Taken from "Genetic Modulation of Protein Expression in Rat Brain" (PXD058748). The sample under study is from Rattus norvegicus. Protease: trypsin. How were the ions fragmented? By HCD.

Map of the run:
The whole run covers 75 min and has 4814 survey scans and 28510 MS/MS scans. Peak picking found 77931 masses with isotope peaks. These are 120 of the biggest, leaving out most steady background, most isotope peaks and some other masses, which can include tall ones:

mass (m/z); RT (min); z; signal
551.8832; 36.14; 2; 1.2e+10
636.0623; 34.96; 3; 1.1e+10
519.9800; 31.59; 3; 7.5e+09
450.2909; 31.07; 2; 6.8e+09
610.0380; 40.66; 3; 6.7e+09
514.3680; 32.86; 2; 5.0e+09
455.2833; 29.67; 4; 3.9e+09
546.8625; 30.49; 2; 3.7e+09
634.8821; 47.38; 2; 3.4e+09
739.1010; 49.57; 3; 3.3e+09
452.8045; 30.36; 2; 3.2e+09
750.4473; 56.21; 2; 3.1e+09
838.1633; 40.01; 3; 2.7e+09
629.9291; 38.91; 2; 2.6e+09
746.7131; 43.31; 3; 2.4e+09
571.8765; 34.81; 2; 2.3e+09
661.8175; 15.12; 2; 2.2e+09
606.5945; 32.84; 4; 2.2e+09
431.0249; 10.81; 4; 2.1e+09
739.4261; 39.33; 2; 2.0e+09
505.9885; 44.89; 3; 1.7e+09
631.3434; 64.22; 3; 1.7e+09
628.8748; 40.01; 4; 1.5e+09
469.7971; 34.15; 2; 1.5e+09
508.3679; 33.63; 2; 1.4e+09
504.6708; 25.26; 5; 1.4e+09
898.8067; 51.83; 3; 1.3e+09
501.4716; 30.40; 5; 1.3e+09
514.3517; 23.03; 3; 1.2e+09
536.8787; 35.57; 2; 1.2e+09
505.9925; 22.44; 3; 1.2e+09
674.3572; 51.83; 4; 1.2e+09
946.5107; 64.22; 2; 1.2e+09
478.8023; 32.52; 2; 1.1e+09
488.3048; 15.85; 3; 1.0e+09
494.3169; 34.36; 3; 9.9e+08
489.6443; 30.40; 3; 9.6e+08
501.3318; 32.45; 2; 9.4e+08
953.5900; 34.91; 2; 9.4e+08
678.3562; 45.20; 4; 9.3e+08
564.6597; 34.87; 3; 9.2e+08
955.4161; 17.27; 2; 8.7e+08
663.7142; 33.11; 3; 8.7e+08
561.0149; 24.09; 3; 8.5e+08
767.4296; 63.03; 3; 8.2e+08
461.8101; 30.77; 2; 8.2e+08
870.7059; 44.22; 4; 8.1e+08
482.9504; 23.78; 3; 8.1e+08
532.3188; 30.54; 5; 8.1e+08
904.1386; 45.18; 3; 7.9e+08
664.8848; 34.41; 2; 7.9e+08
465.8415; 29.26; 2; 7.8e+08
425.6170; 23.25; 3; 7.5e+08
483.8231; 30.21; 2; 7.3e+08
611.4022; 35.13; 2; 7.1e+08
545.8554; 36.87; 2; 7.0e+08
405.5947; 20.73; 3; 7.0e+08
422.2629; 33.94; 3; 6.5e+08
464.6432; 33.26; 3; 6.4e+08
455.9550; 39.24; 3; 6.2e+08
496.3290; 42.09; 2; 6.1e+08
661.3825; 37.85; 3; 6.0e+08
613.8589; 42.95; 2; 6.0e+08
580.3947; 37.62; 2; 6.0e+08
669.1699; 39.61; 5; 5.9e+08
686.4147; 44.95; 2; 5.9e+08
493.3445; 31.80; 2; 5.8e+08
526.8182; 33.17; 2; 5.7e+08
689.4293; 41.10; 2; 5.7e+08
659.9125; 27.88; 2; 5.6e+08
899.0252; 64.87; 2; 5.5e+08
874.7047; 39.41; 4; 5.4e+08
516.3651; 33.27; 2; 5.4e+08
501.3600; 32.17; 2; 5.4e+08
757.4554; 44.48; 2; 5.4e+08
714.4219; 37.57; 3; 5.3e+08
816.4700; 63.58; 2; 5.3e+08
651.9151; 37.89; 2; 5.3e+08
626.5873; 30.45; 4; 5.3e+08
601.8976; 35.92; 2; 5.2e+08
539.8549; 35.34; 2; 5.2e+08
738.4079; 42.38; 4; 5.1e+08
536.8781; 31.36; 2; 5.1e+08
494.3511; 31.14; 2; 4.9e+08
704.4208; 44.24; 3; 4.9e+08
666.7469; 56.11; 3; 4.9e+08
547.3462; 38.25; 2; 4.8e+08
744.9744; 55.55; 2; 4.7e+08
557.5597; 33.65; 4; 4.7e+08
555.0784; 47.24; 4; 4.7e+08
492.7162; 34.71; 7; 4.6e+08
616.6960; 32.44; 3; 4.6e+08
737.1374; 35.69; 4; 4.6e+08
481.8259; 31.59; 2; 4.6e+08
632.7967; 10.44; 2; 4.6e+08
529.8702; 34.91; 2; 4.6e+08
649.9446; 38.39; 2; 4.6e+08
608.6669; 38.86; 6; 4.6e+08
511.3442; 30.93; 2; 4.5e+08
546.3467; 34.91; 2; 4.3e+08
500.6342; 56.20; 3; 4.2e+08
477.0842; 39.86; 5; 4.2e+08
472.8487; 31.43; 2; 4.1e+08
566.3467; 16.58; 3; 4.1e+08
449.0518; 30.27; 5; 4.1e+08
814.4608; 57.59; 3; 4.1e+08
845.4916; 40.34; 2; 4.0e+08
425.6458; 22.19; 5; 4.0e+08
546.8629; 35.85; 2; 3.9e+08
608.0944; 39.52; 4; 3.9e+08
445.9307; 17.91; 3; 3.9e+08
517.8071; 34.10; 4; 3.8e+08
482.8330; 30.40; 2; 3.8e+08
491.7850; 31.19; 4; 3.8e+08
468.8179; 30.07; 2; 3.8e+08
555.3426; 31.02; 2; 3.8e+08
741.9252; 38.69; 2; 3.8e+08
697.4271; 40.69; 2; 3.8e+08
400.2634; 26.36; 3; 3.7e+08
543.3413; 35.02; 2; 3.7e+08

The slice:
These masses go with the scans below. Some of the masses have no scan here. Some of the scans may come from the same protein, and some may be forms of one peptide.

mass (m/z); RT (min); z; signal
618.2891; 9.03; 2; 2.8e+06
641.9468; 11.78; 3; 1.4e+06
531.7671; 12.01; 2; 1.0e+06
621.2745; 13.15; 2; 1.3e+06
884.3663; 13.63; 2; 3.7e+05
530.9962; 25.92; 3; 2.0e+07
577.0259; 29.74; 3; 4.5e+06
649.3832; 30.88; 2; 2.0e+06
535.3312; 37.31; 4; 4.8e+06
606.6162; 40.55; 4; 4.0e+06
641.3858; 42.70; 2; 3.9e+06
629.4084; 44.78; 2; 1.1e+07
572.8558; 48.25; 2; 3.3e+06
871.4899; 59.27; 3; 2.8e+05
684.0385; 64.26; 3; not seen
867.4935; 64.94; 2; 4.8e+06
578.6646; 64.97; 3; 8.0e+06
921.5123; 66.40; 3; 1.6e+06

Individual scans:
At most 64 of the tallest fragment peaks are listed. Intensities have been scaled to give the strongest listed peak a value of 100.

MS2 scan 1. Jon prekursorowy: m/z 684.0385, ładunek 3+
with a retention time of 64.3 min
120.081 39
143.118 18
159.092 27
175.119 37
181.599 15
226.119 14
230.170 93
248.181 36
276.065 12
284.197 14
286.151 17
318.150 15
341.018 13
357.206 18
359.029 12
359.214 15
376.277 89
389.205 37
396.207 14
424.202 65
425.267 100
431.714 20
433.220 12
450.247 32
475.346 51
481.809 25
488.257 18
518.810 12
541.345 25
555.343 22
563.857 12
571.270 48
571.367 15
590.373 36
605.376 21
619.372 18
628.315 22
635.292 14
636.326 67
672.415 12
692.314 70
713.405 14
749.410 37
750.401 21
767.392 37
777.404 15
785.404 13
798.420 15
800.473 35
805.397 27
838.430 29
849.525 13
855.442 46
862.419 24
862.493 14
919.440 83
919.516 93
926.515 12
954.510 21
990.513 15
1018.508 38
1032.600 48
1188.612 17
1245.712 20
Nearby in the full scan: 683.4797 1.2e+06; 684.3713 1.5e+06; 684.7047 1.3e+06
Top hit: (+229.16)-EEM(+15.99)GIGGVLGLLWFQR
ID confidence: confident
Labelled peaks: 120.081 is Imm-F, 159.092 is Imm-W, 175.119 is y1, 230.170 is intact tag, 284.197 is internal LGL, 286.151 is y2-NH3, 318.150 is internal M(+15.99)GI, 359.214 is b1, 433.220 is y3-NH3, 450.247 is y3, 488.257 is b2, 628.315 is b4-CH4SO, 635.292 is b3, 636.326 is y4, 692.314 is b4, 749.410 is y5, 777.404 is a5, 798.420 is b6-CH4SO, 805.397 is b5, 855.442 is b7-CH4SO, 862.419 is b6, 862.493 is y6, 919.440 is b7, 919.516 is y7, 954.510 is b8-CH4SO, 990.513 is a8, 1018.508 is b8, 1032.600 is y8, 1188.612 is b10, 1245.712 is y11

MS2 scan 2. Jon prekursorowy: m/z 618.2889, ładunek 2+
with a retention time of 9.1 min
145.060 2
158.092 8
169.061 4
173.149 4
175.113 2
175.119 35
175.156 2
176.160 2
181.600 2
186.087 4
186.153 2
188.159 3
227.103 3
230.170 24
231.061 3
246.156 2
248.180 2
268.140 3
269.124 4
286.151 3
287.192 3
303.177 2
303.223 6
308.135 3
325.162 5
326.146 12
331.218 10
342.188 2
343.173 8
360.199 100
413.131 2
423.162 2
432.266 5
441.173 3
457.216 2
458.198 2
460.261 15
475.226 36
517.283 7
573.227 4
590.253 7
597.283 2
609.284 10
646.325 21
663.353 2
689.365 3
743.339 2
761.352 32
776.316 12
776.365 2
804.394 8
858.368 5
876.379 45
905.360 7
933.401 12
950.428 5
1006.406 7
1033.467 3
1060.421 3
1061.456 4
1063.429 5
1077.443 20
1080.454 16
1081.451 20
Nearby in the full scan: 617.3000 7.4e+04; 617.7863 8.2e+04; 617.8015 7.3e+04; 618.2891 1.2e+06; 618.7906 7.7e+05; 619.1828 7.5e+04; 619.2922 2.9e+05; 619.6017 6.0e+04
Top hit: (+229.16)-TEGEDDGQR
ID confidence: confident
Labelled peaks: 158.092 is y1-NH3, 175.119 is y1, 186.087 is internal GQ, 230.170 is intact tag, 231.061 is internal DD, 286.151 is y2-NH3, 303.177 is y2, 303.223 is a1, 331.218 is b1, 342.188 is y3-H2O, 343.173 is y3-NH3, 360.199 is y3, 432.266 is a2, 457.216 is y4-H2O, 458.198 is y4-NH3, 460.261 is b2, 475.226 is y4, 517.283 is b3, 573.227 is y5-NH3, 590.253 is y5, 609.284 is precursor-H2O²⁺, 646.325 is b4, 743.339 is b5-H2O, 761.352 is b5, 776.316 is y7, 858.368 is b6-H2O, 876.379 is b6, 905.360 is y8, 933.401 is b7, 1033.467 is a8, 1061.456 is b8

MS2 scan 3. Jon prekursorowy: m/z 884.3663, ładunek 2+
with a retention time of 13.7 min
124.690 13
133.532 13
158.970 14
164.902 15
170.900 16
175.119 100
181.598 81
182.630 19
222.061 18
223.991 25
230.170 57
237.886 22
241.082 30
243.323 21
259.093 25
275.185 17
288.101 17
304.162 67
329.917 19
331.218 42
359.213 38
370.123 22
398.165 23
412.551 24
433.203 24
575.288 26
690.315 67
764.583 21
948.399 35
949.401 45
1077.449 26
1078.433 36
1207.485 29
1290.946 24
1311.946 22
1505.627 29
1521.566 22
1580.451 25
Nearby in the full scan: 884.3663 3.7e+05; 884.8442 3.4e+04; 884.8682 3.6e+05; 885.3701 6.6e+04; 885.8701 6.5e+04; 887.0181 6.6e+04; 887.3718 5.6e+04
Top hit: (+229.16)-ESEDEEEEEEER
ID confidence: confident
Labelled peaks: 175.119 is y1, 230.170 is intact tag, 304.162 is y2, 331.218 is a1, 359.213 is b1, 433.203 is y3, 575.288 is b3, 690.315 is b4, 948.399 is b6, 1077.449 is b7

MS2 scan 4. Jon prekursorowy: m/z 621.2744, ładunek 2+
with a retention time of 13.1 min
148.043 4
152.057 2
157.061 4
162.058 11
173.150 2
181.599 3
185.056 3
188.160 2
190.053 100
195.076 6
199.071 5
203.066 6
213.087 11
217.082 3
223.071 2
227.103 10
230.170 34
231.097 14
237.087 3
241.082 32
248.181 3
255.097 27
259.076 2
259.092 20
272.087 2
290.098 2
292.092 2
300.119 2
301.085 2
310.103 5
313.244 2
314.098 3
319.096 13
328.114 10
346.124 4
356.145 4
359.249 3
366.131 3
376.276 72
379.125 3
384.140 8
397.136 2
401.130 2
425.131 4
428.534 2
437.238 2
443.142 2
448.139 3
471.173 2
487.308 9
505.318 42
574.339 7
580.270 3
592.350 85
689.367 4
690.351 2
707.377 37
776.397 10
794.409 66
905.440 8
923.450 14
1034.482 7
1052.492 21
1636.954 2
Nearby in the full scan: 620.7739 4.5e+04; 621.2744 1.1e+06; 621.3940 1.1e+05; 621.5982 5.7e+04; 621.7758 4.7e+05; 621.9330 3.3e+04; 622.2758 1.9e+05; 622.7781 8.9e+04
Top hit: (+42.01)-M(+15.99)EESDSEK(+229.16)
ID confidence: confident
Labelled peaks: 162.058 is a1, 185.056 is internal SD-H2O, 190.053 is b1, 199.071 is internal ES-H2O, 203.066 is internal SD, 217.082 is internal ES, 230.170 is intact tag, 231.097 is internal EE-CO, 241.082 is internal EE-H2O, 255.097 is b2-CH4SO, 259.092 is internal EE, 272.087 is internal SDS-H2O, 290.098 is internal SDS, 301.085 is b2-H2O, 319.096 is b2, 328.114 is internal EES-H2O, 346.124 is internal EES, 359.249 is y1-NH3, 376.276 is y1, 384.140 is b3-CH4SO, 448.139 is b3, 471.173 is b4-CH4SO, 487.308 is y2-H2O, 505.318 is y2, 574.339 is y3-H2O, 592.350 is y3, 689.367 is y4-H2O, 690.351 is y4-NH3, 707.377 is y4, 776.397 is y5-H2O, 794.409 is y5, 905.440 is y6-H2O, 923.450 is y6, 1034.482 is y7-H2O, 1052.492 is y7

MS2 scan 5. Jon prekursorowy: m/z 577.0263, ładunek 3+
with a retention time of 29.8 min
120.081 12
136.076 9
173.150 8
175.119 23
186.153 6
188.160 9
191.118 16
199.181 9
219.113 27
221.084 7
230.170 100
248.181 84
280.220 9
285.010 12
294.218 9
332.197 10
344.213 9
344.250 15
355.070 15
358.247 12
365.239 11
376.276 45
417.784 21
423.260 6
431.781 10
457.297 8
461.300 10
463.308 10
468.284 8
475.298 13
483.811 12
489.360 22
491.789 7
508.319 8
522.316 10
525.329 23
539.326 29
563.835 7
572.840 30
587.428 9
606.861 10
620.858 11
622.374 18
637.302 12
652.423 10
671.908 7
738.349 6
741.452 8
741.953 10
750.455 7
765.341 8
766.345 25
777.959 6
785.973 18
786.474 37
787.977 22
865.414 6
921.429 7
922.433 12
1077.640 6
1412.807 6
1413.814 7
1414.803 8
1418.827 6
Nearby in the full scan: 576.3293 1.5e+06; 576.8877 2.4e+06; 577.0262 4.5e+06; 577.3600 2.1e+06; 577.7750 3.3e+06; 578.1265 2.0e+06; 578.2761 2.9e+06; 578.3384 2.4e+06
Top hit: (+229.16)-K(+229.16)QFSQYIK(+229.16)
ID confidence: confident
Labelled peaks: 120.081 is Imm-F, 136.076 is Imm-Y, 230.170 is intact tag, 294.218 is b1²⁺, 358.247 is b2²⁺, 376.276 is y1, 431.781 is b3²⁺, 475.298 is b4²⁺, 489.360 is y2, 539.326 is b5²⁺, 587.428 is b1, 620.858 is b6²⁺, 652.423 is y3, 1077.640 is b5

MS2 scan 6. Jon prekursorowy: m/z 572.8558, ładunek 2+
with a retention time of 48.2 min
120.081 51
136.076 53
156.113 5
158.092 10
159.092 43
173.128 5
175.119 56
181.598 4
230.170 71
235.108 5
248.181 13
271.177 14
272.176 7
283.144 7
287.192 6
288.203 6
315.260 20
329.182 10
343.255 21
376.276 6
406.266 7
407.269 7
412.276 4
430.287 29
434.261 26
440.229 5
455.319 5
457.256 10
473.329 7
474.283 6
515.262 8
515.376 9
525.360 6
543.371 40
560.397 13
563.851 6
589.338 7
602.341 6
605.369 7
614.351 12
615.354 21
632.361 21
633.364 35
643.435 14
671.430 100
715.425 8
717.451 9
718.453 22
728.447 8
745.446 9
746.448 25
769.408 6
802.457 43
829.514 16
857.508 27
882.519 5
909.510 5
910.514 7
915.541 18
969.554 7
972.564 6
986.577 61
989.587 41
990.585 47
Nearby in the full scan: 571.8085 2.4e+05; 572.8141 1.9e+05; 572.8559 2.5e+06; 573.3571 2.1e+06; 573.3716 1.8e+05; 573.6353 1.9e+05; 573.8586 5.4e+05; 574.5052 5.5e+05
Top hit: (+229.16)-ISLQWLR
ID confidence: confident
Labelled peaks: 158.092 is y1-NH3, 159.092 is Imm-W, 175.119 is y1, 230.170 is intact tag, 271.177 is y2-NH3, 288.203 is y2, 315.260 is a1, 329.182 is internal SLQ, 343.255 is b1, 412.276 is b2-H2O, 430.287 is b2, 457.256 is y3-NH3, 474.283 is y3, 515.262 is internal SLQW, 515.376 is a3, 525.360 is b3-H2O, 543.371 is b3, 563.851 is precursor-H2O²⁺, 602.341 is y4, 643.435 is a4, 671.430 is b4, 715.425 is y5, 802.457 is y6, 829.514 is a5, 857.508 is b5

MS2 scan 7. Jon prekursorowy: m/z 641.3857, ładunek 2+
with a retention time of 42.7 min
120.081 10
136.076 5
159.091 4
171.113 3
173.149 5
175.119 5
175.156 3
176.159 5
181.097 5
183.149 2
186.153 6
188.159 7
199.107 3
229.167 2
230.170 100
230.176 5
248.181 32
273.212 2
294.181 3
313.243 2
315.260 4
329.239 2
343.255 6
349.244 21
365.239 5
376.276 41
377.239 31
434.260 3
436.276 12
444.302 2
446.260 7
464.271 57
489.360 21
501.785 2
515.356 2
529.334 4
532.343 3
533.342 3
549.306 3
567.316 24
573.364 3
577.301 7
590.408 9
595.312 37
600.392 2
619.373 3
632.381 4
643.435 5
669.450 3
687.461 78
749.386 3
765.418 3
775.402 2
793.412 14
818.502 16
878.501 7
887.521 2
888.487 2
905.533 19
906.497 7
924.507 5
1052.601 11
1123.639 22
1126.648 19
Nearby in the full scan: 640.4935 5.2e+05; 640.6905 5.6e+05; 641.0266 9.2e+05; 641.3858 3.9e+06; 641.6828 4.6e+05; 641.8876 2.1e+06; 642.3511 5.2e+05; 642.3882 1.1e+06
Top hit: (+229.16)-FSMPTLK(+229.16)
ID confidence: confident
Labelled peaks: 120.081 is Imm-F, 171.113 is internal PT-CO, 181.097 is internal PT-H2O, 199.107 is internal PT, 230.170 is intact tag, 349.244 is a1, 376.276 is y1, 377.239 is b1, 436.276 is a2, 446.260 is b2-H2O, 464.271 is b2, 489.360 is y2, 567.316 is a3, 577.301 is b3-H2O, 590.408 is y3, 595.312 is b3, 632.381 is precursor-H2O²⁺, 669.450 is y4-H2O, 687.461 is y4, 765.418 is a5, 775.402 is b5-H2O, 793.412 is b5, 818.502 is y5, 878.501 is a6, 887.521 is y6-H2O, 888.487 is b6-H2O, 905.533 is y6, 906.497 is b6

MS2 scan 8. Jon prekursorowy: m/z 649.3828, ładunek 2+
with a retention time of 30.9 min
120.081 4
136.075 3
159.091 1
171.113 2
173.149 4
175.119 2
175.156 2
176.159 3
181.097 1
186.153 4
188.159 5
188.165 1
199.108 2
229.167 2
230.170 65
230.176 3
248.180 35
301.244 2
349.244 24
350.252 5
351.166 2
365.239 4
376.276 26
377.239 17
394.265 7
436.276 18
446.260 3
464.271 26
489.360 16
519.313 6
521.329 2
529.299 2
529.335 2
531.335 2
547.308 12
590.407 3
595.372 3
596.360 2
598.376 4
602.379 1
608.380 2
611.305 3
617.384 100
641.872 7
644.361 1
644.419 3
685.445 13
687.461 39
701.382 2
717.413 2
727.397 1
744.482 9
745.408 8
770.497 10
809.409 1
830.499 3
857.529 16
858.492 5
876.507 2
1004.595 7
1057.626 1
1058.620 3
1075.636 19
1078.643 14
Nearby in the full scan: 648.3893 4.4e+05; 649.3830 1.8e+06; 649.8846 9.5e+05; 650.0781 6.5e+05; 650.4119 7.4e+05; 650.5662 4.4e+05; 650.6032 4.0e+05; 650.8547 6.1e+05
Against scan 7, the neutral mass is about 15.99 Da heavier. Recurring here: scan 7's b1, b2, y1, y2, y3 and y4. Shifted by that mass: scan 7's b3 to 611.305, b5 to 809.409.
Top hit: (+229.16)-FSM(+15.99)PTLK(+229.16)
ID confidence: confident
Labelled peaks: 120.081 is Imm-F, 230.170 is intact tag, 349.244 is a1, 376.276 is y1, 377.239 is b1, 436.276 is a2, 446.260 is b2-H2O, 464.271 is b2, 489.360 is y2, 547.308 is b3-CH4SO, 590.407 is y3, 611.305 is b3, 617.384 is precursor-CH4SO²⁺, 644.361 is b4-CH4SO, 687.461 is y4, 745.408 is b5-CH4SO, 770.497 is y5-CH4SO, 809.409 is b5, 857.529 is y6-CH4SO, 858.492 is b6-CH4SO

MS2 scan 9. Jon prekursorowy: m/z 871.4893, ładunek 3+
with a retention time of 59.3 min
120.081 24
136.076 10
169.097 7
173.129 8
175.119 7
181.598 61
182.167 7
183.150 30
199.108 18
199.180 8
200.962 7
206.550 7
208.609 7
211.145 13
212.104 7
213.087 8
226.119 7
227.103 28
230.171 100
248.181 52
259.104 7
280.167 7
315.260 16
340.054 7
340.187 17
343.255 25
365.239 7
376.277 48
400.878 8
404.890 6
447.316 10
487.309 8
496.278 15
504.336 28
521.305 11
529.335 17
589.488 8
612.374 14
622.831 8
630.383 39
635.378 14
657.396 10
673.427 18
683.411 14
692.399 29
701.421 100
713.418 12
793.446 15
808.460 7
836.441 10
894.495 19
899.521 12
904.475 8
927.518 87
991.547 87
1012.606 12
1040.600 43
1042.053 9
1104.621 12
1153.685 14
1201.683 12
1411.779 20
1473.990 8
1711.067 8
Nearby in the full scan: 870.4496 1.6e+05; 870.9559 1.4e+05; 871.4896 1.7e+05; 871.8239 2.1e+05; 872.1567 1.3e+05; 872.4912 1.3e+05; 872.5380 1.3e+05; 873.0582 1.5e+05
Top hit: (+229.16)-LWTAPELLSGNPLPTTGMQK(+229.16)
ID confidence: confident
Labelled peaks: 169.097 is internal AP, 183.150 is internal PL-CO, 199.108 is internal PT, 211.145 is internal PL, 212.104 is internal NP, 227.103 is internal PE, 230.171 is intact tag, 259.104 is internal SGN, 315.260 is a1, 340.187 is internal PEL, 343.255 is b1, 376.277 is y1, 487.309 is y2-NH3, 496.278 is y7²⁺, 504.336 is y2, 529.335 is b2, 612.374 is b3-H2O, 630.383 is b3, 635.378 is y3, 673.427 is a4, 683.411 is b4-H2O, 692.399 is y4, 701.421 is b4, 793.446 is y5, 894.495 is y6, 899.521 is a6, 927.518 is b6, 991.547 is y7, 1012.606 is a7, 1040.600 is b7, 1153.685 is b8, 1201.683 is y9, 1411.779 is b11

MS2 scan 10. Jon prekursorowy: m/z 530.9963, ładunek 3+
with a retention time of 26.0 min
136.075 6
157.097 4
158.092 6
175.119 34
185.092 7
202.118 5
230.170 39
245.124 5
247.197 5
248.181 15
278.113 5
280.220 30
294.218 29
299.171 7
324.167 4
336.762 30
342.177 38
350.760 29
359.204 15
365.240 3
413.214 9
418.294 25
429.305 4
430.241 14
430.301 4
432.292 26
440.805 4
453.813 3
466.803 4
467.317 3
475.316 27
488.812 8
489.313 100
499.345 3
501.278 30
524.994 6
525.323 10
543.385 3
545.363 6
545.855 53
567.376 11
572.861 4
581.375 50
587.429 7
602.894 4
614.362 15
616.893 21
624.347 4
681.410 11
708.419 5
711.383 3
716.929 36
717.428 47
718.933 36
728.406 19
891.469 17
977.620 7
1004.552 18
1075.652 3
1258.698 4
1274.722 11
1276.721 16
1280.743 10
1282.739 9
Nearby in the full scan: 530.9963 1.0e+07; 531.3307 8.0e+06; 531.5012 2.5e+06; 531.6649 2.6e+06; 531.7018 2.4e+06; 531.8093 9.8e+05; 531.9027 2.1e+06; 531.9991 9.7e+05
Top hit: (+229.16)-K(+229.16)LYNIAAPSR
ID confidence: confident
Labelled peaks: 136.075 is Imm-Y, 157.097 is internal PS-CO, 158.092 is y1-NH3, 175.119 is y1, 185.092 is internal PS, 230.170 is intact tag, 245.124 is y2-NH3, 278.113 is internal YN, 294.218 is b1²⁺, 299.171 is y6-NH3²⁺, 342.177 is y3-NH3, 350.760 is b2²⁺, 359.204 is y3, 413.214 is y4-NH3, 430.241 is y4, 432.292 is b3²⁺, 489.313 is b4²⁺, 501.278 is y5, 524.994 is precursor-H2O³⁺, 525.323 is precursor-NH3³⁺, 545.855 is b5²⁺, 572.861 is b6-NH3²⁺, 581.375 is b6²⁺, 587.429 is b1, 614.362 is y6, 616.893 is b7²⁺, 711.383 is y7-NH3, 728.406 is y7, 891.469 is y8, 977.620 is b4, 1004.552 is y9

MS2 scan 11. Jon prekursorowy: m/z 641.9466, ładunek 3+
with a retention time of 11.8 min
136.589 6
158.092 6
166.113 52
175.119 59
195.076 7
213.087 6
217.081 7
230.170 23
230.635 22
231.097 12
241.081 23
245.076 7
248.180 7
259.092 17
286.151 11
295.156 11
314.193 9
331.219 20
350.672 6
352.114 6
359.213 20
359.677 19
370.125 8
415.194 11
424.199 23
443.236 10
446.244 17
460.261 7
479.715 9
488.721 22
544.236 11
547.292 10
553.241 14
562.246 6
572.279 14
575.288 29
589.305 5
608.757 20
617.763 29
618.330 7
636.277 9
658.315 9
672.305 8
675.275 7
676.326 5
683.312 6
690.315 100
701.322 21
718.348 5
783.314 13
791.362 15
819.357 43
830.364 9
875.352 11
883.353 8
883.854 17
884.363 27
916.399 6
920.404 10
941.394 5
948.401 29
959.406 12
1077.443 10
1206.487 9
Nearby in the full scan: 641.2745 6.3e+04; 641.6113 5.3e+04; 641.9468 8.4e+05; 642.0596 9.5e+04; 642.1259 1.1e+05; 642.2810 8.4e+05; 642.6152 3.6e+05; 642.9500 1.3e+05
Relative to scan 3, the neutral mass is about 156.10 Da heavier. The peaks in common include that scan's b1, b3, b4, b6, b7 and y1. Shifted by that mass: scan 3's y2 to 460.261 (y3 here), y3 to 589.305 (y4 here).
Top hit: (+229.16)-ESEDEEEEEEERR
ID confidence: confident
Labelled peaks: 158.092 is y1-NH3, 166.113 is y2²⁺, 175.119 is y1, 217.081 is internal SE, 230.170 is intact tag, 230.635 is y3²⁺, 231.097 is internal EE-CO, 241.081 is internal EE-H2O, 245.076 is internal ED, 259.092 is internal EE, 286.151 is y4-H2O²⁺, 295.156 is y4²⁺, 314.193 is y2-NH3, 331.219 is y2, 350.672 is y5-H2O²⁺, 359.213 is b1, 359.677 is y5²⁺, 415.194 is y6-H2O²⁺, 424.199 is y6²⁺, 443.236 is y3-NH3, 446.244 is b2, 460.261 is y3, 479.715 is y7-H2O²⁺, 488.721 is y7²⁺, 544.236 is y8-H2O²⁺, 547.292 is a3, 553.241 is y8²⁺, 572.279 is y4-NH3, 575.288 is b3, 589.305 is y4, 608.757 is y9-H2O²⁺, 617.763 is y9²⁺, 636.277 is precursor-NH3³⁺, 672.305 is b4-H2O, 675.275 is y10²⁺, 690.315 is b4, 701.322 is y5-NH3, 718.348 is y5, 783.314 is y12²⁺, 791.362 is a5, 819.357 is b5, 830.364 is y6-NH3, 920.404 is a6, 948.401 is b6, 959.406 is y7-NH3, 1077.443 is b7, 1206.487 is b8

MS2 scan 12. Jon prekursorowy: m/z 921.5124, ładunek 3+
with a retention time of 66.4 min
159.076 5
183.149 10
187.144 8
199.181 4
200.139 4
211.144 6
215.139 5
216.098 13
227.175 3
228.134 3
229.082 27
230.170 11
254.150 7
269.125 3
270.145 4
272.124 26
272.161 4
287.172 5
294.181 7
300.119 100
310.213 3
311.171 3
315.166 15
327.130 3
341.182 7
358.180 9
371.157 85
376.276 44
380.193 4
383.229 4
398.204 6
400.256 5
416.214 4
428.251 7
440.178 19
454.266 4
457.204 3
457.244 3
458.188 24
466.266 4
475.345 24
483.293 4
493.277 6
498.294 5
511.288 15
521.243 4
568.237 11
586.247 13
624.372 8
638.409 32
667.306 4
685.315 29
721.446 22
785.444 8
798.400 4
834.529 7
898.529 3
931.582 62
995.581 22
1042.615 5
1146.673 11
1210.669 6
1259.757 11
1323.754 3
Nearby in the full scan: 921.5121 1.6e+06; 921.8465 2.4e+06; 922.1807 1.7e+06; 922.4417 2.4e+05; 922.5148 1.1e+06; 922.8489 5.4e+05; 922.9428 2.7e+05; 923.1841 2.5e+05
Top hit: (+42.01)-ADAASQVLLGSGLTILSQPLM(+15.99)YVK(+229.16)
ID confidence: confident
Labelled peaks: 159.076 is internal AS, 183.149 is internal PL-CO, 187.144 is internal LT-CO, 199.181 is internal LL-CO, 200.139 is internal QV-CO, 211.144 is internal PL, 215.139 is internal LT, 216.098 is internal SQ, 227.175 is internal LL, 228.134 is internal QV, 229.082 is b2, 230.170 is intact tag, 254.150 is internal GLT-H2O, 272.124 is a3, 272.161 is internal GLT, 300.119 is b3, 315.166 is internal SQV, 358.180 is internal PLM(+15.99), 371.157 is b4, 376.276 is y1, 428.251 is internal SQVL, 440.178 is b5-H2O, 458.188 is b5, 475.345 is y2, 498.294 is y6²⁺, 521.243 is internal PLM(+15.99)Y, 568.237 is b6-H2O, 586.247 is b6, 638.409 is y3, 667.306 is b7-H2O, 685.315 is b7, 721.446 is y4-CH4SO, 785.444 is y4, 798.400 is b8, 834.529 is y5-CH4SO, 898.529 is y5, 931.582 is y6-CH4SO, 995.581 is y6, 1146.673 is y8-CH4SO, 1210.669 is y8, 1259.757 is y9-CH4SO, 1323.754 is y9

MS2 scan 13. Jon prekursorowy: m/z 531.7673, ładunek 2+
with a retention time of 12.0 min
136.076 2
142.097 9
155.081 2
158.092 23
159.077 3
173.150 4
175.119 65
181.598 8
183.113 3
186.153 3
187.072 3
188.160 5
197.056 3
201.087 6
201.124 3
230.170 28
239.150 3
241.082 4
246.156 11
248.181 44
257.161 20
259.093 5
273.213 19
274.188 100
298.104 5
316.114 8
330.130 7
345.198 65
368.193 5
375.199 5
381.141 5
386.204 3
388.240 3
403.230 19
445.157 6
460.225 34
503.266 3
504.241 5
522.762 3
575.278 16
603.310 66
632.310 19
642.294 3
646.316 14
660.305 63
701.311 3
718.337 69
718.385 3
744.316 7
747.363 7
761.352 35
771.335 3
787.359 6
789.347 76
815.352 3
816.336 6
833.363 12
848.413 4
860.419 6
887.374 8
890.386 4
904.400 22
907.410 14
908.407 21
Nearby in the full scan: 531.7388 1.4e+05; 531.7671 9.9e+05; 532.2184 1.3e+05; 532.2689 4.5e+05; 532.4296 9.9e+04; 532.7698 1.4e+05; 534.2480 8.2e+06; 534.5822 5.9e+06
Top hit: (+229.16)-DDAEEVR
ID confidence: likely
Labelled peaks: 158.092 is y1-NH3, 159.077 is internal DA-CO, 175.119 is y1, 187.072 is internal DA, 201.087 is internal AE, 230.170 is intact tag, 241.082 is internal EE-H2O, 257.161 is y2-NH3, 259.093 is internal EE, 274.188 is y2, 298.104 is internal DAE-H2O, 316.114 is internal DAE, 330.130 is internal AEE, 345.198 is b1, 386.204 is y3-NH3, 403.230 is y3, 445.157 is internal DAEE, 460.225 is b2, 503.266 is a3, 522.762 is precursor-H2O²⁺, 603.310 is y5, 632.310 is a4, 642.294 is b4-H2O, 660.305 is b4, 701.311 is y6-NH3, 718.337 is y6, 761.352 is a5, 771.335 is b5-H2O, 789.347 is b5

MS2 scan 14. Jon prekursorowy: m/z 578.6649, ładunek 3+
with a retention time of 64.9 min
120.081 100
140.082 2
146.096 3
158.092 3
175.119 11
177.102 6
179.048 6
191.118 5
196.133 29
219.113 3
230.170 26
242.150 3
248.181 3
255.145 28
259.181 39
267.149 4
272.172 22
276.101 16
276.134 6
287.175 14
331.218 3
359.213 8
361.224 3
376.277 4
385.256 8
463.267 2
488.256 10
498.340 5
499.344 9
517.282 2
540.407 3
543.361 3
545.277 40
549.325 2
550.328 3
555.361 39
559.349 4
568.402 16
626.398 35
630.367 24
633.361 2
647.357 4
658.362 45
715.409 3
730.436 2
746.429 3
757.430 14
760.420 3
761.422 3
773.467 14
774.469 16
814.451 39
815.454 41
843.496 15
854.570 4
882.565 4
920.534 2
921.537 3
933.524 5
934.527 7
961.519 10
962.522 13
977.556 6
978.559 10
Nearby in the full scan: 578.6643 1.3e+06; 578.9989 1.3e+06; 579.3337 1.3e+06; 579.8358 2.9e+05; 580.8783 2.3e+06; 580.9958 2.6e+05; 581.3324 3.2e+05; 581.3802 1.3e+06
Top hit: (+229.16)-EEGIVGFFAGLIPR
ID confidence: confident
Labelled peaks: 120.081 is Imm-F, 158.092 is y1-NH3, 175.119 is y1, 191.118 is internal FA-CO, 219.113 is internal FA, 230.170 is intact tag, 242.150 is internal AGL, 255.145 is y2-NH3, 272.172 is y2, 276.134 is internal FAG, 331.218 is a1, 359.213 is b1, 385.256 is y3, 488.256 is b2, 498.340 is y4, 517.282 is a3, 545.277 is b3, 555.361 is y5, 626.398 is y6, 630.367 is a4, 658.362 is b4, 757.430 is b5, 773.467 is y7, 814.451 is b6, 815.454 is b6 M+1, 920.534 is y8, 933.524 is a7, 961.519 is b7, 977.556 is y9

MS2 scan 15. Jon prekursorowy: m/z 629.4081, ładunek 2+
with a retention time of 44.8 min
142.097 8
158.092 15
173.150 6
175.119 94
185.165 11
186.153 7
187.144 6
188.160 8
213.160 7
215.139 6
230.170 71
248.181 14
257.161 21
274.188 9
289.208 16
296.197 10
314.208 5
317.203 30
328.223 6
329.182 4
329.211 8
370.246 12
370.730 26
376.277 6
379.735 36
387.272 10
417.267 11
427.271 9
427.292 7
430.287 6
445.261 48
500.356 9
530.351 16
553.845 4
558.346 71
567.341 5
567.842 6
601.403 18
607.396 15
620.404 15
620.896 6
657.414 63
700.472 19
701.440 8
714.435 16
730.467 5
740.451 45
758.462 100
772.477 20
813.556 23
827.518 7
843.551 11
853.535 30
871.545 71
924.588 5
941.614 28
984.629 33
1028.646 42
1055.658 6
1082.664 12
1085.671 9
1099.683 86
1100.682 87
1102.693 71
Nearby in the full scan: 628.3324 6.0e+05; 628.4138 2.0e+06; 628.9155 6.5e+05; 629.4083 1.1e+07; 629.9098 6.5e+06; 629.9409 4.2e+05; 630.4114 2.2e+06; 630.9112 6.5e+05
Top hit: (+229.16)-SQLVTLLVR
ID confidence: confident
Labelled peaks: 158.092 is y1-NH3, 175.119 is y1, 185.165 is internal LV-CO, 187.144 is internal TL-CO, 213.160 is internal LV, 215.139 is internal TL, 230.170 is intact tag, 257.161 is y2-NH3, 274.188 is y2, 289.208 is a1, 296.197 is internal LVT-H2O, 314.208 is internal LVT, 317.203 is b1, 328.223 is internal TLL, 370.246 is y3-NH3, 387.272 is y3, 417.267 is a2, 427.292 is internal LVTL, 445.261 is b2, 500.356 is y4, 530.351 is a3, 558.346 is b3, 601.403 is y5, 620.404 is precursor-H2O²⁺, 620.896 is precursor-NH3²⁺, 657.414 is b4, 700.472 is y6, 730.467 is a5, 740.451 is b5-H2O, 758.462 is b5, 813.556 is y7, 843.551 is a6, 853.535 is b6-H2O, 871.545 is b6, 924.588 is y8-NH3, 941.614 is y8, 984.629 is b7

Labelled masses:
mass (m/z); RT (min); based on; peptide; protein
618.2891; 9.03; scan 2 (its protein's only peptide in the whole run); (+229.16)-TEGEDDGQR; Pkia (rests on one peptide)
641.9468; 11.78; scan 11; (+229.16)-ESEDEEEEEEERR; Tmem132e
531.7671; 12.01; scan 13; (+229.16)-DDAEEVR (uncertain); -
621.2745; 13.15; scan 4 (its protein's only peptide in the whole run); (+42.01)-M(+15.99)EESDSEK(+229.16); RragB (rests on one peptide)
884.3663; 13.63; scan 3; (+229.16)-ESEDEEEEEEER; Tmem132e
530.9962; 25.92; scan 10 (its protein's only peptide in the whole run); (+229.16)-K(+229.16)LYNIAAPSR; Abhd12 (rests on one peptide)
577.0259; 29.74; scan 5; (+229.16)-K(+229.16)QFSQYIK(+229.16); Rpl5
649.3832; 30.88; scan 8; (+229.16)-FSM(+15.99)PTLK(+229.16); Ahnak
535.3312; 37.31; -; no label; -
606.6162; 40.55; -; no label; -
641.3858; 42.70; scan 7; (+229.16)-FSMPTLK(+229.16); Ahnak
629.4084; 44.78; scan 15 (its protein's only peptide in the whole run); (+229.16)-SQLVTLLVR; Clcn6 (rests on one peptide)
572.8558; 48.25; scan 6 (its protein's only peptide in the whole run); (+229.16)-ISLQWLR; Dpp4 (rests on one peptide)
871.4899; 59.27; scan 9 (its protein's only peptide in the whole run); (+229.16)-LWTAPELLSGNPLPTTGMQK(+229.16); Npr2 (rests on one peptide)
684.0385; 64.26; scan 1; (+229.16)-EEM(+15.99)GIGGVLGLLWFQR; Acly
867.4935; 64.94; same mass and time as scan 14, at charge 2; (+229.16)-EEGIVGFFAGLIPR; Mtch2
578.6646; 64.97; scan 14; (+229.16)-EEGIVGFFAGLIPR; Mtch2
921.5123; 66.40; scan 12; (+42.01)-ADAASQVLLGSGLTILSQPLM(+15.99)YVK(+229.16); Mtch2

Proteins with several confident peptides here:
- Scans 3 and 11: 2 peptides of Transmembrane protein 132E (Tmem132e, A0A096MJF9). These scans cover residues 567-579 of its 1073 residues.
- Scans 12 and 14: 2 peptides of Mitochondrial carrier 2 (Mtch2, A0A0G2K459). These scans cover residues 2-25 and 172-185 of its 235 residues.